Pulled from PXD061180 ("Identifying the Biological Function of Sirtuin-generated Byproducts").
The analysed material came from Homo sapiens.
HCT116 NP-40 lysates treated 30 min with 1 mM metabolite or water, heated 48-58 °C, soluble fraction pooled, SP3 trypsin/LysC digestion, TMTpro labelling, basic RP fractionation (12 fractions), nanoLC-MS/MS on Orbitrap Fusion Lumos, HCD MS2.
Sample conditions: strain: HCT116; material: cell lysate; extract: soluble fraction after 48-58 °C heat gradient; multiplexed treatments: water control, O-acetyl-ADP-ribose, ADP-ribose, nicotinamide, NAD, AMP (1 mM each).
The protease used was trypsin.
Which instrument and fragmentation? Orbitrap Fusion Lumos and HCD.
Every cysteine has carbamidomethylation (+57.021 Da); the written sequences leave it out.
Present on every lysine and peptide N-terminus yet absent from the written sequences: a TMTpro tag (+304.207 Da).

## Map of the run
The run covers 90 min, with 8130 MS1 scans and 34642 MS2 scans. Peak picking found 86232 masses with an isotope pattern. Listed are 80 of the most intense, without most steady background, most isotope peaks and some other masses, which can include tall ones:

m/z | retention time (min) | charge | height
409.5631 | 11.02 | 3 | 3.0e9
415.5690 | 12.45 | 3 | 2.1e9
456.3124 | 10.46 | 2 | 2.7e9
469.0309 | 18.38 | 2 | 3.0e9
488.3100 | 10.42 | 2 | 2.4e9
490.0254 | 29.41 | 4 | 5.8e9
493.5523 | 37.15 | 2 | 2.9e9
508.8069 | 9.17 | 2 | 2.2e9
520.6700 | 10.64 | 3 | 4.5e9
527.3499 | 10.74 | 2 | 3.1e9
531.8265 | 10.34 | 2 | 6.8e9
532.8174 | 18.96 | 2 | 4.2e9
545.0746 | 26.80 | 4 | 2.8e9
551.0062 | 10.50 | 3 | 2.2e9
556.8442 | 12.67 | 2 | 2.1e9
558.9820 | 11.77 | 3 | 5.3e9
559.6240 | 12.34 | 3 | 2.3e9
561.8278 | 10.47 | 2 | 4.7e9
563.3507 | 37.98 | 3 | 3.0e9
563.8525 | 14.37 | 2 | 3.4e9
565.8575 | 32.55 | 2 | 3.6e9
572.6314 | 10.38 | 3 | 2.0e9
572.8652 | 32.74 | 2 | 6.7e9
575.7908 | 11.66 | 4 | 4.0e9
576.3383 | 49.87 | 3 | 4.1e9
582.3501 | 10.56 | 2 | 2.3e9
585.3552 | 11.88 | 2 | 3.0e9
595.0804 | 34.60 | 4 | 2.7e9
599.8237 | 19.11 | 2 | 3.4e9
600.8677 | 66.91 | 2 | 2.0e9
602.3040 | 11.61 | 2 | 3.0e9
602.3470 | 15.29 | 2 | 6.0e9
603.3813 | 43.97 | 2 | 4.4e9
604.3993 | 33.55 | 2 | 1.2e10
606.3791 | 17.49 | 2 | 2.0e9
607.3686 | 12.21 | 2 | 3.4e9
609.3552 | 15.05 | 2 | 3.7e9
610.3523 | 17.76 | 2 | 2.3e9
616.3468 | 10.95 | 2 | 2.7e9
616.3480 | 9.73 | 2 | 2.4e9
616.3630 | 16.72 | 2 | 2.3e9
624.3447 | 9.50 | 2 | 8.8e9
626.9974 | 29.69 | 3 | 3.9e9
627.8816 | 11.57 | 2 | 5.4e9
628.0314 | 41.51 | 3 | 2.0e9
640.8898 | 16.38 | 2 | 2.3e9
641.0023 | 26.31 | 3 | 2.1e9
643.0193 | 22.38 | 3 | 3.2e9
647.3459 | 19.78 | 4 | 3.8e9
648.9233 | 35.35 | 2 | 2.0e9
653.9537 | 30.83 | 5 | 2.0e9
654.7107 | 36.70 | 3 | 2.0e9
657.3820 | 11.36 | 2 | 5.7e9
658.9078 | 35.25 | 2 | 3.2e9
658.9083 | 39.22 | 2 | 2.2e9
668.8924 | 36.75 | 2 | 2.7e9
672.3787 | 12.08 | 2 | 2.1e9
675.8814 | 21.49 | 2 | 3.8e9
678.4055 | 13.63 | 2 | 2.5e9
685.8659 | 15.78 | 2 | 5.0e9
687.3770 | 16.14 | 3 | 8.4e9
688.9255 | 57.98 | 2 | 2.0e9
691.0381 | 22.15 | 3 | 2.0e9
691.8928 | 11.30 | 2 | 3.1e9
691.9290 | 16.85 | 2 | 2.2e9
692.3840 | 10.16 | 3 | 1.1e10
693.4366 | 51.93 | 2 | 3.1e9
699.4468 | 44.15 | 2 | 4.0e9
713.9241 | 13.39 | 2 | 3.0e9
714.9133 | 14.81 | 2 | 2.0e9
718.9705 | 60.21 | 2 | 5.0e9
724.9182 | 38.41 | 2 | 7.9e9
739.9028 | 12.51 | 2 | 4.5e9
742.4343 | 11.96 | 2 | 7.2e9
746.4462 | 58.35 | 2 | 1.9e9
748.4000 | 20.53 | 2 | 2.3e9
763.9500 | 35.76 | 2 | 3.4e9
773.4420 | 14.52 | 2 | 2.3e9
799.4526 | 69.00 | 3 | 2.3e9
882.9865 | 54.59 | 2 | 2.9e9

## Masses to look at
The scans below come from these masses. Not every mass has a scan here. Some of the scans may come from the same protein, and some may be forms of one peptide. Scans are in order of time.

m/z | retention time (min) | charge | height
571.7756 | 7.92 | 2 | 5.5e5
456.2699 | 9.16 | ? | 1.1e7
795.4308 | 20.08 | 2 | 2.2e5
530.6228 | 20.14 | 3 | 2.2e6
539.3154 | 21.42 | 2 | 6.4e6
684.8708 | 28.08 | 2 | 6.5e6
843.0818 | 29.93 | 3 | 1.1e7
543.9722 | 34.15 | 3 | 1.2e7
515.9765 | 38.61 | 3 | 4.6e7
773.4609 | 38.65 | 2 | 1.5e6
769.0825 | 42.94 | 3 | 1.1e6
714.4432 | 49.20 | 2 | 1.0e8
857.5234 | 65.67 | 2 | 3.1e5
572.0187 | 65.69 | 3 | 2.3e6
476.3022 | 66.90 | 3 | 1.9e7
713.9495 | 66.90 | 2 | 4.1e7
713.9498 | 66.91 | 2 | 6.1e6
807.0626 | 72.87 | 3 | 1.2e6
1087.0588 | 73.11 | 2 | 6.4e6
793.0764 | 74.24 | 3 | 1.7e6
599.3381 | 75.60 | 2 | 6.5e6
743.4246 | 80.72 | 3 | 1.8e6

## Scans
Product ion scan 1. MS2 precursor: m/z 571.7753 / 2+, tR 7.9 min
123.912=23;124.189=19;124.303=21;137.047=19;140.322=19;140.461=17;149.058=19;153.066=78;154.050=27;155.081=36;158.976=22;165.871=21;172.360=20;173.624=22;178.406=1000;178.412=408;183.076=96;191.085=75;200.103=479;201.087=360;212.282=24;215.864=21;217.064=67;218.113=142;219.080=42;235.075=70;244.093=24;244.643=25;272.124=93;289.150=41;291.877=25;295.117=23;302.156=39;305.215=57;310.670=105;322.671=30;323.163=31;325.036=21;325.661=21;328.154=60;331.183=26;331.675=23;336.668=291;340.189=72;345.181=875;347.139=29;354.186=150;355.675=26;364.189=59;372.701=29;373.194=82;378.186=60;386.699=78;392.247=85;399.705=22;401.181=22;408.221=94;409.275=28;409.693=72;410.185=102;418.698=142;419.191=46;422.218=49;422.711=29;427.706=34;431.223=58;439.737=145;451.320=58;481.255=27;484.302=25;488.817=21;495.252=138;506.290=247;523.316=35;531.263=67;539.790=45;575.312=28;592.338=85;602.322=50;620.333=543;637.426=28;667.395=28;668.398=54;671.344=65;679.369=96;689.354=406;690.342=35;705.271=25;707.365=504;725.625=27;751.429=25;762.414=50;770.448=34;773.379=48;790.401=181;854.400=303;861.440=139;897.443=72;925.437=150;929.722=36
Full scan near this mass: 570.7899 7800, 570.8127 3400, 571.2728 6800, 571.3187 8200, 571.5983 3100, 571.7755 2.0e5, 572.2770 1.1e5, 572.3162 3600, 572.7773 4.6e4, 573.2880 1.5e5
Rank 1: SNNSM[+15.9949]AQA
Assignment confidence: 99%
From: Charged multivesicular body protein 2a (CHMP2A, O43633)
Ions assigned: 620.333 is b3; 707.365 is b4; 200.103 is y2-H2O; 689.354 is b4-H2O; 201.087 is y2-NH3; 854.400 is b5; 506.290 is b2; 790.401 is b5-CH4SO; 925.437 is b6; 218.113 is y2; 861.440 is b6-CH4SO; 679.369 is a4; 272.124 is y3-NH3; 392.247 is b1; 592.338 is a3; 897.443 is a6; 305.215 is cleaved tag; 602.322 is b3-H2O; 289.150 is y3; 690.342 is b4-NH3; 347.139 is int M[+15.9949]AQ

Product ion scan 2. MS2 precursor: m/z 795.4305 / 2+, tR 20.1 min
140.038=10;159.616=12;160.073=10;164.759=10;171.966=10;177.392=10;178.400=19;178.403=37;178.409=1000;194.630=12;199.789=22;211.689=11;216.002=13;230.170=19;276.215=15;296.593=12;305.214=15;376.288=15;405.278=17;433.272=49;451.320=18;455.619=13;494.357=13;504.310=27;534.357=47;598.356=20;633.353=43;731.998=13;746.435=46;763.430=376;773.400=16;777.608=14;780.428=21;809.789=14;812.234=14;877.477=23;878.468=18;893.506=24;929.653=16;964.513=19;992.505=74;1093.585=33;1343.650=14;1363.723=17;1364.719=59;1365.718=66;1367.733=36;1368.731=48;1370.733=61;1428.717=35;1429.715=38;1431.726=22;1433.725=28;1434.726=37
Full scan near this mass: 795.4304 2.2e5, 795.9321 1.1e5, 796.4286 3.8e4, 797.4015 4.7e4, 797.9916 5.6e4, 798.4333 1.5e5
Rank 1: QAEIMDM[+15.9949]K
Assignment confidence: 90%
From: Charged multivesicular body protein 2a (CHMP2A, O43633)
Ions assigned: 763.430 is precursor-CH4SO++; 992.505 is b6; 433.272 is b1; 534.357 is y2-CH4SO; 746.435 is b4; 633.353 is b3; 1093.585 is y7-CH4SO; 504.310 is b2; 893.506 is y5-CH4SO; 877.477 is b5; 780.428 is y4-CH4SO; 598.356 is y2; 964.513 is a6; 451.320 is y1; 405.278 is a1; 305.214 is cleaved tag

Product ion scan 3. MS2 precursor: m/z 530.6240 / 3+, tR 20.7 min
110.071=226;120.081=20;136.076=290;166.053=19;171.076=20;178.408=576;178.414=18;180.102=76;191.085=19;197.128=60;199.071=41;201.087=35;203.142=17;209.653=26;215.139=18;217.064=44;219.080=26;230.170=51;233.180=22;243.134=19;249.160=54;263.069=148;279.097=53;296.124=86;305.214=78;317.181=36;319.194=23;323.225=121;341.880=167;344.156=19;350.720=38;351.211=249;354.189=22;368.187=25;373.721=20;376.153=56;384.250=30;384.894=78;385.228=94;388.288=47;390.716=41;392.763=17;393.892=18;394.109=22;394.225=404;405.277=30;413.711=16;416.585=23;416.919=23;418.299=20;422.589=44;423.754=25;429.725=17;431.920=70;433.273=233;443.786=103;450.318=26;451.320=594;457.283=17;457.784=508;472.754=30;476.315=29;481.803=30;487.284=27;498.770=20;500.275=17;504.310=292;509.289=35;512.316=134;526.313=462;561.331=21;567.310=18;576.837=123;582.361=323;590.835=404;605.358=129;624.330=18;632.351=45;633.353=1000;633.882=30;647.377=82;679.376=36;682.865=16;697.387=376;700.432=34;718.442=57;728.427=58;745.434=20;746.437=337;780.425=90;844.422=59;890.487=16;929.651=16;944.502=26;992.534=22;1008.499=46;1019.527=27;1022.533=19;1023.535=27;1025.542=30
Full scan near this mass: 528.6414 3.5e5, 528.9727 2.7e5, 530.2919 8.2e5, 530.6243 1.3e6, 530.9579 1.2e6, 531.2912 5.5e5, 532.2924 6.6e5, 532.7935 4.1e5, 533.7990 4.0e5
Same neutral mass as scan 2, at another charge. A modification may sit on another residue here, which would move the fragments between the two sites. The peaks in common include that scan's b1, b2, b3, b4 and y1.
Rank 1: QAEIM[+15.9949]DMK
Assignment confidence: 99%
From: Charged multivesicular body protein 2a (CHMP2A, O43633)
Ions assigned: 633.353 is b3; 451.320 is y1; 697.387 is y3; 746.437 is b4; 582.361 is y2; 504.310 is b2; 433.273 is b1; 605.358 is a3; 780.425 is y4-CH4SO; 305.214 is cleaved tag; 844.422 is y4; 728.427 is b4-H2O; 718.442 is a4; 376.153 is int IM[+15.9949]D; 1008.499 is b6; 679.376 is y3-H2O; 509.289 is precursor-CH4SO+++; 405.277 is a1; 476.315 is a2; 487.284 is b2-NH3; 944.502 is b6-CH4SO; 394.109 is int M[+15.9949]DM; 413.711 is y4-H2O++

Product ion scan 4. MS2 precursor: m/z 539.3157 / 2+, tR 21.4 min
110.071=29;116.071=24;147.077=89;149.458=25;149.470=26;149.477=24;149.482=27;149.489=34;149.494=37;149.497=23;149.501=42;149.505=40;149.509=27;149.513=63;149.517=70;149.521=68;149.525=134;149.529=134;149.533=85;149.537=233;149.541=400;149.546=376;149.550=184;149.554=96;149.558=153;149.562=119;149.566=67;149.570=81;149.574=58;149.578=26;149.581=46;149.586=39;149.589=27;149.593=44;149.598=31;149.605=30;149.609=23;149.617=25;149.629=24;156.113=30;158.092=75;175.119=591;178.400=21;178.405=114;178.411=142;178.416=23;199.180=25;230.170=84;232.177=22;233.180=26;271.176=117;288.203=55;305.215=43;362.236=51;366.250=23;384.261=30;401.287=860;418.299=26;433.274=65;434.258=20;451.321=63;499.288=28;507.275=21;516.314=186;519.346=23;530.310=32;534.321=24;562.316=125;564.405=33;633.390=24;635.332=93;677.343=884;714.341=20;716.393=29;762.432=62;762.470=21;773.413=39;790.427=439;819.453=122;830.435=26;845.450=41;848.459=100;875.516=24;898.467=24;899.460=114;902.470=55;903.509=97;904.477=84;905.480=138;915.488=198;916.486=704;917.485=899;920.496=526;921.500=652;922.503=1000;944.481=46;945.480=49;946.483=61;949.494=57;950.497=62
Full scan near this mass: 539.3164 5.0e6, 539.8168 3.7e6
Rank 1: GAEDLLR
Assignment confidence: 99%
From: Sorting nexin-15 (SNX15, Q9NRS6)
Ions assigned: 677.343 is b4; 401.287 is y3; 175.119 is y1; 790.427 is b5; 516.314 is y4; 562.316 is b3; 271.176 is y2-NH3; 903.509 is b6; 158.092 is y1-NH3; 433.274 is b2; 762.432 is a5; 288.203 is y2; 362.236 is b1; 305.215 is cleaved tag; 530.310 is precursor-H2O++; 384.261 is y3-NH3; 716.393 is y6; 499.288 is y4-NH3; 534.321 is a3; 875.516 is a6

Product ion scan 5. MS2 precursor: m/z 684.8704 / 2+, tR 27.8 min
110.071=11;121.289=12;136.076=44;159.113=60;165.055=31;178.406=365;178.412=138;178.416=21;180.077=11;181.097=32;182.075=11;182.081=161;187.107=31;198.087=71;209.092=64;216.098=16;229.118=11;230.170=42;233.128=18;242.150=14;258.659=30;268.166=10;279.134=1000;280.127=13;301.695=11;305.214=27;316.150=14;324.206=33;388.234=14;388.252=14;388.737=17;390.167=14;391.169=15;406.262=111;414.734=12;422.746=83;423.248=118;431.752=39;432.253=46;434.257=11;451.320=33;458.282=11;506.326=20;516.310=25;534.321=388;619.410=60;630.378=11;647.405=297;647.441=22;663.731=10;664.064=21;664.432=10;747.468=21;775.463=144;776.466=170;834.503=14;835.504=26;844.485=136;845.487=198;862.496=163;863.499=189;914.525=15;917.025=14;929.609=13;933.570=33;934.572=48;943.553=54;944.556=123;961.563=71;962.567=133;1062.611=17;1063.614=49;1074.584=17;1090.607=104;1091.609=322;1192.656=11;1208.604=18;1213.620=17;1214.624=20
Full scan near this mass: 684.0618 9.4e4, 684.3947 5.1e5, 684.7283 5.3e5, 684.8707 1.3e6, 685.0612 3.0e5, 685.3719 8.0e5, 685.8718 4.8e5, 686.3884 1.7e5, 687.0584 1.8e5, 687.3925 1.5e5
Rank 1: TQIQSVEPY
Assignment confidence: 99%
From: Signal transducer and activator of transcription 3 (STAT3, P40763)
Ions assigned: 279.134 is y2; 534.321 is b2; 647.405 is b3; 862.496 is b5; 182.081 is y1; 775.463 is b4; 844.485 is b5-H2O; 406.262 is b1; 1090.607 is b7; 961.563 is b6; 198.087 is int QS-H2O; 619.410 is a3; 159.113 is int SV-CO; 943.553 is b6-H2O; 136.076 is imm Y; 933.570 is a6; 187.107 is int SV; 305.214 is cleaved tag; 516.310 is b2-H2O; 747.468 is a4; 506.326 is a2; 1062.611 is a7; 216.098 is int QS; 242.150 is int QI; 390.167 is y3-H2O; 834.503 is a5; 316.150 is int SVE; 229.118 is int VE; 630.378 is b3-NH3

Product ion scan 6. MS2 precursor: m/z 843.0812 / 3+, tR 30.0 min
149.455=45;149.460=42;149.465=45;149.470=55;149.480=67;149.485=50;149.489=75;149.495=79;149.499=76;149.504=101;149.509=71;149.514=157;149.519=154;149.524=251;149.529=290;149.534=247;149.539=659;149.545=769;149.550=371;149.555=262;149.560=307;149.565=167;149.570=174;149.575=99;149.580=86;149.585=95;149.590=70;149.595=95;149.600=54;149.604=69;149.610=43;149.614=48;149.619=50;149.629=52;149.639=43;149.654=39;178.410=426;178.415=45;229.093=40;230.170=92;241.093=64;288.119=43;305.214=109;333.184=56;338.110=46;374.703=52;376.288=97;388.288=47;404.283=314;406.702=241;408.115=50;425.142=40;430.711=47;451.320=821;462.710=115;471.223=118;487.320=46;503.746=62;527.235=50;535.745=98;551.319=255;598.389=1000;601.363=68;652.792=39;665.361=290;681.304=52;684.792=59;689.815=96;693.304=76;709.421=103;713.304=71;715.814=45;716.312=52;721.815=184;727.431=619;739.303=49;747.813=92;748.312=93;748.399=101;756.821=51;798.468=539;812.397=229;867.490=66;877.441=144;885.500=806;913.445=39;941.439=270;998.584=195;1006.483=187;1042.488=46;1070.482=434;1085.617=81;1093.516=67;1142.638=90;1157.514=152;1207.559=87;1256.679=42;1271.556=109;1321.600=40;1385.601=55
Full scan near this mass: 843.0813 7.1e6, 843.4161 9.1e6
Rank 1: VM[+15.9949]NM[+15.9949]EESNNGSLSAEFK
Assignment confidence: 99%
From: Signal transducer and activator of transcription 3 (STAT3, P40763)
Ions assigned: 598.389 is y2; 451.320 is y1; 885.500 is y5; 727.431 is y3; 798.468 is y4; 1070.482 is b6; 404.283 is b1; 665.361 is b3; 941.439 is b5; 551.319 is b2; 812.397 is b4; 998.584 is y6; 1006.483 is b6-CH4SO; 1157.514 is b7; 877.441 is b5-CH4SO; 305.214 is cleaved tag; 1271.556 is b8; 709.421 is y3-H2O; 748.399 is b4-CH4SO; 376.288 is a1; 1142.638 is y8; 1207.559 is b8-CH4SO; 1085.617 is y7; 601.363 is b3-CH4SO; 1093.516 is b7-CH4SO; 867.490 is y5-H2O; 1385.601 is b9; 1042.488 is a6; 487.320 is b2-CH4SO; 288.119 is int SAE; 1256.679 is y9; 229.093 is int NN; 1321.600 is b9-CH4SO; 913.445 is a5

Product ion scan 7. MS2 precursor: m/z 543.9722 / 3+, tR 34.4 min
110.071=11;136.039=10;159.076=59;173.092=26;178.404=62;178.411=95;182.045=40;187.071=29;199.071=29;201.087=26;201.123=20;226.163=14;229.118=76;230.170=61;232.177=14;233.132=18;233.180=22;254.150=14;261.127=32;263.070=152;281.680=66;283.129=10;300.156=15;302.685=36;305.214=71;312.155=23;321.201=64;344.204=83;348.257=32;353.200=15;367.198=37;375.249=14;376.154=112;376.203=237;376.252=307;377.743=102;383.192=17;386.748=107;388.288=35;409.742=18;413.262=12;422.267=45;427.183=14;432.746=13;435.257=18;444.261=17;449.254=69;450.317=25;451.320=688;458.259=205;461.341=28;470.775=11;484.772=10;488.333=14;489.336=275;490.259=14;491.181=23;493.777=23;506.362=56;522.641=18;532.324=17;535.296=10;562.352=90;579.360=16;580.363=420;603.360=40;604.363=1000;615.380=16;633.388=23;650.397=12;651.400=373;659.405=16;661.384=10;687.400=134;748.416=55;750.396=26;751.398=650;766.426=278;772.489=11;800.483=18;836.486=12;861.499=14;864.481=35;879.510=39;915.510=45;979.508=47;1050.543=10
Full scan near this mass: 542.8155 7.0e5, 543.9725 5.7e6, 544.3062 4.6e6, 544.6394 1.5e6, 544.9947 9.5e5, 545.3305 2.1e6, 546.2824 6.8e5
Rank 1: ALDM[+15.9949]LDAEK
Assignment confidence: 99%
From: Exportin-5 (XPO5, Q9HAV4)
Ions assigned: 604.363 is b3; 451.320 is y1; 751.398 is b4; 580.363 is y2; 651.400 is y3; 376.252 is b1; 766.426 is y4; 489.336 is b2; 263.070 is int DM[+15.9949]; 687.400 is b4-CH4SO; 376.154 is int LDM[+15.9949]; 562.352 is y2-H2O; 229.118 is int LD; 305.214 is cleaved tag; 281.680 is y2-H2O++; 159.076 is int DA-CO; 748.416 is y4-H2O; 979.508 is b6; 915.510 is b6-CH4SO; 879.510 is y5; 864.481 is b5; 348.257 is a1; 261.127 is int M[+15.9949]L; 187.071 is int DA; 461.341 is a2; 201.087 is int AE; 173.092 is int AE-CO; 633.388 is y3-H2O; 491.181 is int DM[+15.9949]LD; 201.123 is int LD-CO; 522.641 is precursor-CH4SO+++; 800.483 is b5-CH4SO; 233.132 is int M[+15.9949]L-CO; 300.156 is int LDA; 861.499 is y5-H2O; 226.163 is y1++; 836.486 is a5; 1050.543 is b7

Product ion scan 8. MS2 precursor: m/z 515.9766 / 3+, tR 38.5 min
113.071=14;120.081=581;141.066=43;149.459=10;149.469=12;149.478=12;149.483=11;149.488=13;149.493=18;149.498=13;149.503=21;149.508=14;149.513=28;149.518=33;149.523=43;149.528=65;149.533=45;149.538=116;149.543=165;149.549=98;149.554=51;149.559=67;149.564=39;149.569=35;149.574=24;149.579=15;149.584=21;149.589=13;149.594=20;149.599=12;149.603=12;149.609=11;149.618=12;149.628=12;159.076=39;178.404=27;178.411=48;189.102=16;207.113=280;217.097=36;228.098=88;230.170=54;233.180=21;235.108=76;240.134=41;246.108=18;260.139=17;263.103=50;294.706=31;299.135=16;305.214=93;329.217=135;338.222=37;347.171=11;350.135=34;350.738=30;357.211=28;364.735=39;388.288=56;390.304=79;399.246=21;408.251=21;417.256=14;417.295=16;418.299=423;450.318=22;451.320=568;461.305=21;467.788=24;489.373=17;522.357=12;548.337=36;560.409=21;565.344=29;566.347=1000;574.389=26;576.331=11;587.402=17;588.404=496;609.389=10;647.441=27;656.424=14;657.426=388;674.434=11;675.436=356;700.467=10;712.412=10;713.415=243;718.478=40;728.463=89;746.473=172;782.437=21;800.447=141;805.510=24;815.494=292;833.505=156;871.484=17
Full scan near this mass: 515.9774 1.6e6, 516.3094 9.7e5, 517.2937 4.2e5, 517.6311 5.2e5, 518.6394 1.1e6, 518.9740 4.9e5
Rank 1: IVASASFDK
Assignment confidence: 99%
From: Notchless protein homolog 1 (NLE1, Q9NVX2)
Ions assigned: 566.347 is y2; 120.081 is imm F; 451.320 is y1; 588.404 is b3; 418.299 is b1; 657.426 is b4-H2O; 675.436 is b4; 815.494 is b6-H2O; 207.113 is int SF-CO; 713.415 is y3; 746.473 is b5; 833.505 is b6; 800.447 is y4; 305.214 is cleaved tag; 728.463 is b5-H2O; 228.098 is int SAS-H2O; 390.304 is a1; 235.108 is int SF; 263.103 is int FD; 141.066 is int AS-H2O; 718.478 is a5; 159.076 is int AS; 217.097 is int SF-H2O; 548.337 is y2-H2O; 350.135 is int SFD; 357.211 is y3++; 647.441 is a4; 805.510 is a6; 560.409 is a3; 782.437 is y4-H2O; 246.108 is int SAS; 489.373 is a2; 871.484 is y5

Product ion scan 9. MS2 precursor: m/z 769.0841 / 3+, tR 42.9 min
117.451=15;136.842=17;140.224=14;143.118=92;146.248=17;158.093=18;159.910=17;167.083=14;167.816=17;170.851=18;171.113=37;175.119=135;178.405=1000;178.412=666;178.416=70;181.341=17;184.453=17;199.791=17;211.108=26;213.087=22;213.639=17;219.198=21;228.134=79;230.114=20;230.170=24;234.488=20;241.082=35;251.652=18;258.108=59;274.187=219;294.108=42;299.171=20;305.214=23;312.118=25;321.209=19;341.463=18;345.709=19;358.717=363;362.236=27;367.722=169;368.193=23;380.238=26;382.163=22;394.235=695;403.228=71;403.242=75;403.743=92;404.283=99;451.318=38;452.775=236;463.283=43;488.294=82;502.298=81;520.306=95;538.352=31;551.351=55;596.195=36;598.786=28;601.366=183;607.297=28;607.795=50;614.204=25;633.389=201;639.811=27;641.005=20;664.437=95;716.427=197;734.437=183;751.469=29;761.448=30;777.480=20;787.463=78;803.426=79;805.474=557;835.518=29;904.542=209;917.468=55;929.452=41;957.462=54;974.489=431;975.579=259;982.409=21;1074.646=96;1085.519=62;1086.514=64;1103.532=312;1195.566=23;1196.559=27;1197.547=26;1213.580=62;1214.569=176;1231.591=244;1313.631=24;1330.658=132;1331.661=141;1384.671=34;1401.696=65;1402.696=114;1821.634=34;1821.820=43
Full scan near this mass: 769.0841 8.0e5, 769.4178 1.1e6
Rank 1: GTGLTAVAVQEGNSDVVEVR
Assignment confidence: 99%
From: Sushi domain-containing protein 2 (SUSD2, Q9UGT4)
Ions assigned: 805.474 is b6; 974.489 is y9; 1103.532 is y10; 975.579 is b8; 1231.591 is y11; 274.187 is y2; 904.542 is b7; 633.389 is b4; 716.427 is b5-H2O; 601.366 is y5; 734.437 is b5; 1214.569 is y11-NH3; 1331.661 is y12 M+1; 175.119 is y1; 1330.658 is y12; 1074.646 is b9; 520.306 is b3; 143.118 is int GL-CO; 502.298 is y4; 803.426 is y7; 228.134 is int VQ; 787.463 is b6-H2O; 403.228 is y3; 1401.696 is y13; 1086.514 is y10-NH3; 1213.580 is y11-H2O; 1085.519 is y10-H2O; 258.108 is int QE; 917.468 is y8; 957.462 is y9-NH3; 463.283 is b2; 171.113 is int GL; 1384.671 is y13-NH3; 607.297 is y11-H2O++; 362.236 is b1; 1313.631 is y12-NH3; 305.214 is cleaved tag; 777.480 is a6; 230.114 is int QE-CO; 299.171 is int AVQ; 158.093 is y1-NH3; 251.652 is y4++

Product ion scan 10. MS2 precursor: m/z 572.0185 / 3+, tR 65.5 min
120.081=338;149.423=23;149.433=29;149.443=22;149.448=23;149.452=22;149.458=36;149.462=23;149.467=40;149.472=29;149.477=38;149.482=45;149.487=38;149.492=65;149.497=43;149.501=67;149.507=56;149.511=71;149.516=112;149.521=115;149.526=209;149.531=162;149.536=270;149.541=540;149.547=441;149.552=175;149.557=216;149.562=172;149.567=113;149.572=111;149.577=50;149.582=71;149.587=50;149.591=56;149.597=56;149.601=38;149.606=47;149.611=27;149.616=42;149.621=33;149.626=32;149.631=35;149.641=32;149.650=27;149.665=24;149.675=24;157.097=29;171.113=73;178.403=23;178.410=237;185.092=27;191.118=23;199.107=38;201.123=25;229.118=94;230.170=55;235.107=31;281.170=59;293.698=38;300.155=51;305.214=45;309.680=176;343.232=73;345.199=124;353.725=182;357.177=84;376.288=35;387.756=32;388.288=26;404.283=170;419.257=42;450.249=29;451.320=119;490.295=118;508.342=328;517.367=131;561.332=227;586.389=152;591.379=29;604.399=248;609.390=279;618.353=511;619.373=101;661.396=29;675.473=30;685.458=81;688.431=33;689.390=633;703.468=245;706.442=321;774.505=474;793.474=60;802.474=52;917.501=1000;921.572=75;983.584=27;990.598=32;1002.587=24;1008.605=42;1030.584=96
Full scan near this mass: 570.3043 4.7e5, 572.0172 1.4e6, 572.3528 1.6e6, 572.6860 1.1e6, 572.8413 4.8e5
Rank 1: VISVAFSPTGK
Assignment confidence: 99%
From: Notchless protein homolog 1 (NLE1, Q9NVX2)
Ions assigned: 774.505 is b5; 120.081 is imm F; 508.342 is y2; 706.442 is y4; 609.390 is y3; 604.399 is b3; 703.468 is b4; 353.725 is y4++; 404.283 is b1; 586.389 is b3-H2O; 517.367 is b2; 451.320 is y1; 685.458 is b4-H2O; 921.572 is b6; 793.474 is y5; 305.214 is cleaved tag; 1008.605 is b7; 376.288 is a1; 688.431 is y4-H2O; 990.598 is b7-H2O; 675.473 is a4; 591.379 is y3-H2O

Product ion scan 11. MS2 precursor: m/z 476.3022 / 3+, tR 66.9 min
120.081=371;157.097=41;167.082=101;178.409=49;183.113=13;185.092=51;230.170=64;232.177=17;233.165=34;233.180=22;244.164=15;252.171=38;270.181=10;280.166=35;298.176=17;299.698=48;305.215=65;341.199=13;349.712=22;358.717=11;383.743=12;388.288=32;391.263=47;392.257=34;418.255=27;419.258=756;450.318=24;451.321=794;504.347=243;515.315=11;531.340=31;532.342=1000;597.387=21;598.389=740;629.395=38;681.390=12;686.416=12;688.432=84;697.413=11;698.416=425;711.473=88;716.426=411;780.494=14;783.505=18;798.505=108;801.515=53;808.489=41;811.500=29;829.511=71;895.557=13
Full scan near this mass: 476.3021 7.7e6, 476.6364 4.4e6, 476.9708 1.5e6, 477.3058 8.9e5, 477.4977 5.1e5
Rank 1: NLPSLFK
Assignment confidence: 99%
From: Exportin-5 (XPO5, Q9HAV4)
Ions assigned: 532.342 is b2; 451.321 is y1; 419.258 is b1; 598.389 is y2; 698.416 is b4-H2O; 716.426 is b4; 120.081 is imm F; 504.347 is a2; 798.505 is y4; 167.082 is int PS-H2O; 711.473 is y3; 688.432 is a4; 829.511 is b5; 305.215 is cleaved tag; 801.515 is a5; 185.092 is int PS; 299.698 is y2++; 391.263 is a1; 157.097 is int PS-CO; 629.395 is b3; 280.166 is int LPS-H2O; 811.500 is b5-H2O; 298.176 is int LPS; 780.494 is y4-H2O; 895.557 is y5; 515.315 is b2-NH3

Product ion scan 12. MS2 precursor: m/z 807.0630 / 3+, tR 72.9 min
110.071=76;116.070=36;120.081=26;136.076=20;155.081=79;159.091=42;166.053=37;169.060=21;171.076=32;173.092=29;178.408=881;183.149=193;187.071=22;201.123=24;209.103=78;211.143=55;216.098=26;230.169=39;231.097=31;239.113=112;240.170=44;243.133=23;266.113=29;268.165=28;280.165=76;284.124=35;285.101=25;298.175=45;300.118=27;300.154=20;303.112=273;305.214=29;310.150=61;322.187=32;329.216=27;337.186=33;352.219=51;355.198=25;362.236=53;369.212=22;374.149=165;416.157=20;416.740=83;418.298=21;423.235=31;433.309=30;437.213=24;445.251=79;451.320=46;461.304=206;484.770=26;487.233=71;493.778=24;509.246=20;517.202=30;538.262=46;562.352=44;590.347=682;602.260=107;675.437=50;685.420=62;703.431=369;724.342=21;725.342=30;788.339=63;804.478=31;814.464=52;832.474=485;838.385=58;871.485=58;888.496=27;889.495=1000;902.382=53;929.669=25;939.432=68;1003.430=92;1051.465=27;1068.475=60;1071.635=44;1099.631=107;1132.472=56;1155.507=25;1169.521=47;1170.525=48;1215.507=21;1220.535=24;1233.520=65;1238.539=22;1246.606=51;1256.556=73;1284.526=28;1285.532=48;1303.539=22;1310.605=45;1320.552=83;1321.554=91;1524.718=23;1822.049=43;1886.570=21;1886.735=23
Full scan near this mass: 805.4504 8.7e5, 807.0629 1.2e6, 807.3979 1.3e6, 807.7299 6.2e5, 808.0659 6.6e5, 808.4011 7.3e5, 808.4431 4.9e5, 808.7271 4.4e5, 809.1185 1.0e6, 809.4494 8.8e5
Rank 1: GVEIEGPLSTETNWDIAHM[+15.9949]
Assignment confidence: 95%
From: Proteasome subunit beta type-4 (PSMB4, P28070)
Ions assigned: 889.495 is b6; 590.347 is b3; 832.474 is b5; 703.431 is b4; 303.112 is y2; 461.304 is b2; 183.149 is int PL-CO; 374.149 is y3; 239.113 is y2-CH4SO; 602.260 is y5; 1099.631 is b8; 1003.430 is y8; 1321.554 is y11 M+1; 1320.552 is y11; 155.081 is int GP; 209.103 is int AH; 280.165 is int PLS-H2O; 110.071 is imm H; 1256.556 is y11-CH4SO; 487.233 is y4; 939.432 is y8-CH4SO; 1233.520 is y10; 788.339 is y6; 685.420 is b4-H2O; 310.150 is y3-CH4SO; 1068.475 is y9-CH4SO; 871.485 is b6-H2O; 838.385 is y7-CH4SO; 1132.472 is y9; 211.143 is int PL; 902.382 is y7; 362.236 is b1; 814.464 is b5-H2O; 675.437 is a4; 1170.525 is y10-CH4SO M+1; 1169.521 is y10-CH4SO; 538.262 is y5-CH4SO; 298.175 is int PLS; 1071.635 is a8; 562.352 is a3; 159.091 is imm W; 166.053 is y1; 284.124 is int EGP; 322.187 is int IAH; 231.097 is int TE; 804.478 is a5; 423.235 is y4-CH4SO; 433.309 is a2; 517.202 is int TNWD; 266.113 is int EGP-H2O; 305.214 is cleaved tag; 268.165 is int GPL; 216.098 is int TN; 355.198 is int GPLS; 285.101 is y2-H2O; 437.213 is int DIAH; 201.123 is int LS; 243.133 is int EI; 187.071 is int EG; 169.060 is int EG-H2O; 724.342 is y6-CH4SO; 1215.507 is y10-H2O; 416.157 is int NWD; 300.154 is int IEG

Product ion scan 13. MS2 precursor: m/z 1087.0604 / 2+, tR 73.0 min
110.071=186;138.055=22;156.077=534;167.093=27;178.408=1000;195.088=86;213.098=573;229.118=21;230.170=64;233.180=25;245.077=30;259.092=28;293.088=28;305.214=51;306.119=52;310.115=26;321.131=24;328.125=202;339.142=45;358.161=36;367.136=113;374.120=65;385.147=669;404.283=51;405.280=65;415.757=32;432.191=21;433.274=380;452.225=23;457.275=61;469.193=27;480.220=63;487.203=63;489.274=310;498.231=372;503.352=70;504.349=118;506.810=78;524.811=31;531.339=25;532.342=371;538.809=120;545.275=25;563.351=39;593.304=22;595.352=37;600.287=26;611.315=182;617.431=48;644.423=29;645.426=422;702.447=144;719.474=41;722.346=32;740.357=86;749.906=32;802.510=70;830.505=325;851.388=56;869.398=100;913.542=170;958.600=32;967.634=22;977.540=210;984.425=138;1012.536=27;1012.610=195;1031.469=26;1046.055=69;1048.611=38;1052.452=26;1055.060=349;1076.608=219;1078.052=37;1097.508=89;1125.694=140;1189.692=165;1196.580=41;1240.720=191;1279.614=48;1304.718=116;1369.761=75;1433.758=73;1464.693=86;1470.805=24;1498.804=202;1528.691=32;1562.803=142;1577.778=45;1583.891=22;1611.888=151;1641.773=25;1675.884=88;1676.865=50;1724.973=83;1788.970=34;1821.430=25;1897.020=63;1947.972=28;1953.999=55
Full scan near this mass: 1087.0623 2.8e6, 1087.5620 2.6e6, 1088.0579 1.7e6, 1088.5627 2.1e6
Rank 1: QVLGQM[+15.9949]VIDEELLGDGH
Assignment confidence: 99%
From: Proteasome subunit beta type-4 (PSMB4, P28070)
Ions assigned: 385.147 is y4; 213.098 is y2; 156.077 is y1; 645.426 is b3; 433.274 is b1; 498.231 is y5; 532.342 is b2; 1055.060 is precursor-CH4SO++; 830.505 is b5; 1076.608 is b7; 977.540 is b6; 328.125 is y3; 1498.804 is b11-CH4SO; 1012.610 is b7-CH4SO; 1240.720 is b9-CH4SO; 110.071 is imm H; 611.315 is y6; 913.542 is b6-CH4SO; 1189.692 is b8; 1611.888 is b12-CH4SO; 702.447 is b4; 1562.803 is b11; 1125.694 is b8-CH4SO; 984.425 is y9; 504.349 is a2; 1304.718 is b9; 367.136 is y4-H2O; 869.398 is y8; 1097.508 is y10; 1675.884 is b12; 740.357 is y7; 195.088 is y2-H2O; 1464.693 is y14-CH4SO; 1724.973 is b13-CH4SO; 1369.761 is b10-CH4SO; 1433.758 is b10; 802.510 is a5; 405.280 is a1; 374.120 is int DEE; 1897.020 is b15-CH4SO; 487.203 is int IDEE; 480.220 is y5-H2O; 851.388 is y8-H2O; 305.214 is cleaved tag; 617.431 is a3; 1279.614 is y12-CH4SO; 1577.778 is y15-CH4SO; 1196.580 is y11; 1048.611 is a7; 1078.052 is precursor-H2O++; 358.161 is int IDE; 1788.970 is b13; 1528.691 is y14; 722.346 is y7-H2O; 245.077 is int DE; 259.092 is int EE; 310.115 is y3-H2O; 1641.773 is y15; 593.304 is y6-H2O; 229.118 is int ID; 432.191 is int GQM[+15.9949]V

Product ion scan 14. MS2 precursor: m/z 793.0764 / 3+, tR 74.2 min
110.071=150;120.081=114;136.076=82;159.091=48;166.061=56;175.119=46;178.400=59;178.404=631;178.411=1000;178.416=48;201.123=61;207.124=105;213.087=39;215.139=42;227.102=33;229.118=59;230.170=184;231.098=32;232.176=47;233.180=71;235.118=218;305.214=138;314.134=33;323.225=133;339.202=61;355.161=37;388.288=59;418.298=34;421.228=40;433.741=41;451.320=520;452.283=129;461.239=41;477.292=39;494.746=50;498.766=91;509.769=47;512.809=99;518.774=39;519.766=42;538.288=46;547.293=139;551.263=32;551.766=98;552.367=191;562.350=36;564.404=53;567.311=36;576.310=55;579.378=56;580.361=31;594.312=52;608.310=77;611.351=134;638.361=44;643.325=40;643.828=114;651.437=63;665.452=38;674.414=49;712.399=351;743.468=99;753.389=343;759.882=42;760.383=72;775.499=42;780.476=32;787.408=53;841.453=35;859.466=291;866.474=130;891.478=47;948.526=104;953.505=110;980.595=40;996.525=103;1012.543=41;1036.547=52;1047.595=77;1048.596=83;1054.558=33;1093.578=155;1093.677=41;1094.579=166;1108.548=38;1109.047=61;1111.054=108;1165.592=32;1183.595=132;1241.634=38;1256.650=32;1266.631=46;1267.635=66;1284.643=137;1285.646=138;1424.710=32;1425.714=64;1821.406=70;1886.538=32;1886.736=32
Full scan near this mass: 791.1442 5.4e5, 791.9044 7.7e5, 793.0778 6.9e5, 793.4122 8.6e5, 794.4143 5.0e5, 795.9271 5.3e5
Rank 1: FWDLSTETPHFTCK
Assignment confidence: 99%
From: Notchless protein homolog 1 (NLE1, Q9NVX2)
Ions assigned: 451.320 is y1; 712.399 is y3; 753.389 is b3; 859.466 is y4; 1094.579 is y6 M+1; 1093.578 is y6; 110.071 is imm H; 547.293 is y6++; 305.214 is cleaved tag; 1285.646 is b8 M+1; 1284.643 is b8; 611.351 is y2; 1183.595 is b7; 866.474 is b4; 452.283 is b1; 120.081 is imm F; 953.505 is b5; 996.525 is y5; 498.766 is y5++; 760.383 is b10++ M+1; 1267.635 is b8-H2O M+1; 787.408 is precursor-NH3+++; 1036.547 is b6-H2O; 159.091 is imm W; 1266.631 is b8-H2O; 538.288 is y6-H2O++; 638.361 is b2; 759.882 is b10++; 421.228 is y4-H2O++; 841.453 is y4-H2O; 1054.558 is b6; 1424.710 is y9; 1256.650 is a8; 1165.592 is b7-H2O

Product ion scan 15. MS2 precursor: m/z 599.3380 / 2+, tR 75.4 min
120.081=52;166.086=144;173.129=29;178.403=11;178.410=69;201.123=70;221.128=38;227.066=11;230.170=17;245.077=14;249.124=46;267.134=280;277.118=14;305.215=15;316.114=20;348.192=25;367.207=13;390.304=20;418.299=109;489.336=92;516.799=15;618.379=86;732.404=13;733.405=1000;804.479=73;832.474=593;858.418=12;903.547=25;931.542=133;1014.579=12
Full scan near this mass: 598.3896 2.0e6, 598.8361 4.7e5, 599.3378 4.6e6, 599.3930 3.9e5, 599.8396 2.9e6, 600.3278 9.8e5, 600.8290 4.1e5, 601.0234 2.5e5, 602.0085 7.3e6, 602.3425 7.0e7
Rank 1: LAEDVVTF
Assignment confidence: 99%
From: Exportin-5 (XPO5, Q9HAV4)
Ions assigned: 733.405 is b4; 832.474 is b5; 267.134 is y2; 166.086 is y1; 931.542 is b6; 418.299 is b1; 489.336 is b2; 618.379 is b3; 804.479 is a5; 201.123 is int VT; 120.081 is imm F; 249.124 is y2-H2O; 173.129 is int VT-CO; 348.192 is y3-H2O; 903.547 is a6; 316.114 is int AED; 390.304 is a1; 305.215 is cleaved tag; 245.077 is int ED; 1014.579 is b7-H2O; 227.066 is int ED-H2O

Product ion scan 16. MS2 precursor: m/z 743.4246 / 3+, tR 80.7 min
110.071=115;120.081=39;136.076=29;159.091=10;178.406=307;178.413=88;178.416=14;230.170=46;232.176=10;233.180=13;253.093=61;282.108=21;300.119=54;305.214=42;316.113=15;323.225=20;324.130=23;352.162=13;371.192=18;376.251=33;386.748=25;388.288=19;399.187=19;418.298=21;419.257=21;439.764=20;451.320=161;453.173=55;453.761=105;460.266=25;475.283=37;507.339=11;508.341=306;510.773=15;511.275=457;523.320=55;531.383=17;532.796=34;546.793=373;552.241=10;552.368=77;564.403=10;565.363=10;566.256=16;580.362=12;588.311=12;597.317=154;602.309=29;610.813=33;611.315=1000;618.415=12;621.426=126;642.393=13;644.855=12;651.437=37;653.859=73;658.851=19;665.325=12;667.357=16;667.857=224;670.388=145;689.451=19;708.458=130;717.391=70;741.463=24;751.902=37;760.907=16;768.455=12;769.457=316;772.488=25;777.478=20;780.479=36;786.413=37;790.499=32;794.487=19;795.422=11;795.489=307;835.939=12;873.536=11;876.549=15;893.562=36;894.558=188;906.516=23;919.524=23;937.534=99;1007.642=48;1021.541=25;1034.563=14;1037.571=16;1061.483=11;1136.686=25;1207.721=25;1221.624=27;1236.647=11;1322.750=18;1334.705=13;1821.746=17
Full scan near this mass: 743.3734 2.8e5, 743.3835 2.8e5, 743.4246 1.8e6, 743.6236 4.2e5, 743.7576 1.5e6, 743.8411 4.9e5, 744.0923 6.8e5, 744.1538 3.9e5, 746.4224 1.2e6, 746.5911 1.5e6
Rank 1: AFFVHDAEIVSSLGK
Assignment confidence: 99%
From: Notchless protein homolog 1 (NLE1, Q9NVX2)
Ions assigned: 611.315 is b8++; 511.275 is b6++; 546.793 is b7++; 769.457 is b4; 795.489 is y5; 508.341 is y2; 667.857 is b9++; 894.558 is y6; 451.320 is y1; 670.388 is b3; 708.458 is y4; 621.426 is y3; 110.071 is imm H; 453.761 is b5++; 717.391 is b10++; 253.093 is int HD; 523.320 is b2; 453.173 is int HDAE; 1007.642 is y7; 305.214 is cleaved tag; 120.081 is imm F; 751.902 is b11-H2O++; 376.251 is b1; 602.309 is b8-H2O++; 1221.624 is b8; 1136.686 is y8; 1207.721 is y9; 1021.541 is b6; 741.463 is a4; 324.130 is int HDA; 906.516 is b5; 777.478 is y5-H2O; 658.851 is b9-H2O++; 1322.750 is y10; 760.907 is b11++; 876.549 is y6-H2O; 316.113 is int DAE; 642.393 is a3; 1334.705 is b9; 352.162 is int VHD; 795.422 is b12-H2O++

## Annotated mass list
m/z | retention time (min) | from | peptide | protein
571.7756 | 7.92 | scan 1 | SNNSM[+15.9949]AQA | CHMP2A
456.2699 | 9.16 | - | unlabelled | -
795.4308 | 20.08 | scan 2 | QAEIMDM[+15.9949]K | CHMP2A
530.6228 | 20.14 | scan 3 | QAEIM[+15.9949]DMK | CHMP2A
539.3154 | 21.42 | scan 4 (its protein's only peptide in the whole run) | GAEDLLR | SNX15 (rests on one peptide)
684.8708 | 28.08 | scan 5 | TQIQSVEPY | STAT3
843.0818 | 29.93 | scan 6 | VM[+15.9949]NM[+15.9949]EESNNGSLSAEFK | STAT3
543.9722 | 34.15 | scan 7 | ALDM[+15.9949]LDAEK | XPO5
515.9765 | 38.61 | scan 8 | IVASASFDK | NLE1
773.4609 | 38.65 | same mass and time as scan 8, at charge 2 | IVASASFDK | NLE1
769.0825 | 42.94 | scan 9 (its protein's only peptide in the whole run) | GTGLTAVAVQEGNSDVVEVR | SUSD2 (rests on one peptide)
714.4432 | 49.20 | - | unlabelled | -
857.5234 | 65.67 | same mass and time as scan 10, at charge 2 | VISVAFSPTGK | NLE1
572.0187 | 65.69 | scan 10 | VISVAFSPTGK | NLE1
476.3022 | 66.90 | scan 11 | NLPSLFK | XPO5
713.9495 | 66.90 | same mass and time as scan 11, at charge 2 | NLPSLFK | XPO5
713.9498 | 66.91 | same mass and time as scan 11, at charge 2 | NLPSLFK | XPO5
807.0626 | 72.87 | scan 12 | GVEIEGPLSTETNWDIAHM[+15.9949] | PSMB4
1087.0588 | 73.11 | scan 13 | QVLGQM[+15.9949]VIDEELLGDGH | PSMB4
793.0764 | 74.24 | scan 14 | FWDLSTETPHFTCK | NLE1
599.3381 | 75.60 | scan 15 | LAEDVVTF | XPO5
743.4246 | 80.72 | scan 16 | AFFVHDAEIVSSLGK | NLE1

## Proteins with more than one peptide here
- Scans 1, 2 and 3: 2 peptides of Charged multivesicular body protein 2a (CHMP2A, O43633). These scans cover residues 95-102 and 132-139 of its 222 residues.
- Scans 5 and 6: 2 peptides of Signal transducer and activator of transcription 3 (STAT3, P40763). These scans cover residues 393-409 and 632-640 of its 770 residues.
- Scans 7, 11 and 15: 3 peptides of Exportin-5 (XPO5, Q9HAV4). These scans cover residues 160-167, 802-810 and 1174-1180 of its 1204 residues.
- Scans 8, 10, 14 and 16: 4 peptides of Notchless protein homolog 1 (NLE1, Q9NVX2). These scans cover residues 61-75, 117-127, 140-153 and 386-394 of its 485 residues.
- Scans 12 and 13: 2 peptides of Proteasome subunit beta type-4 (PSMB4, P28070). These scans cover residues 110-126 and 241-259 of its 264 residues.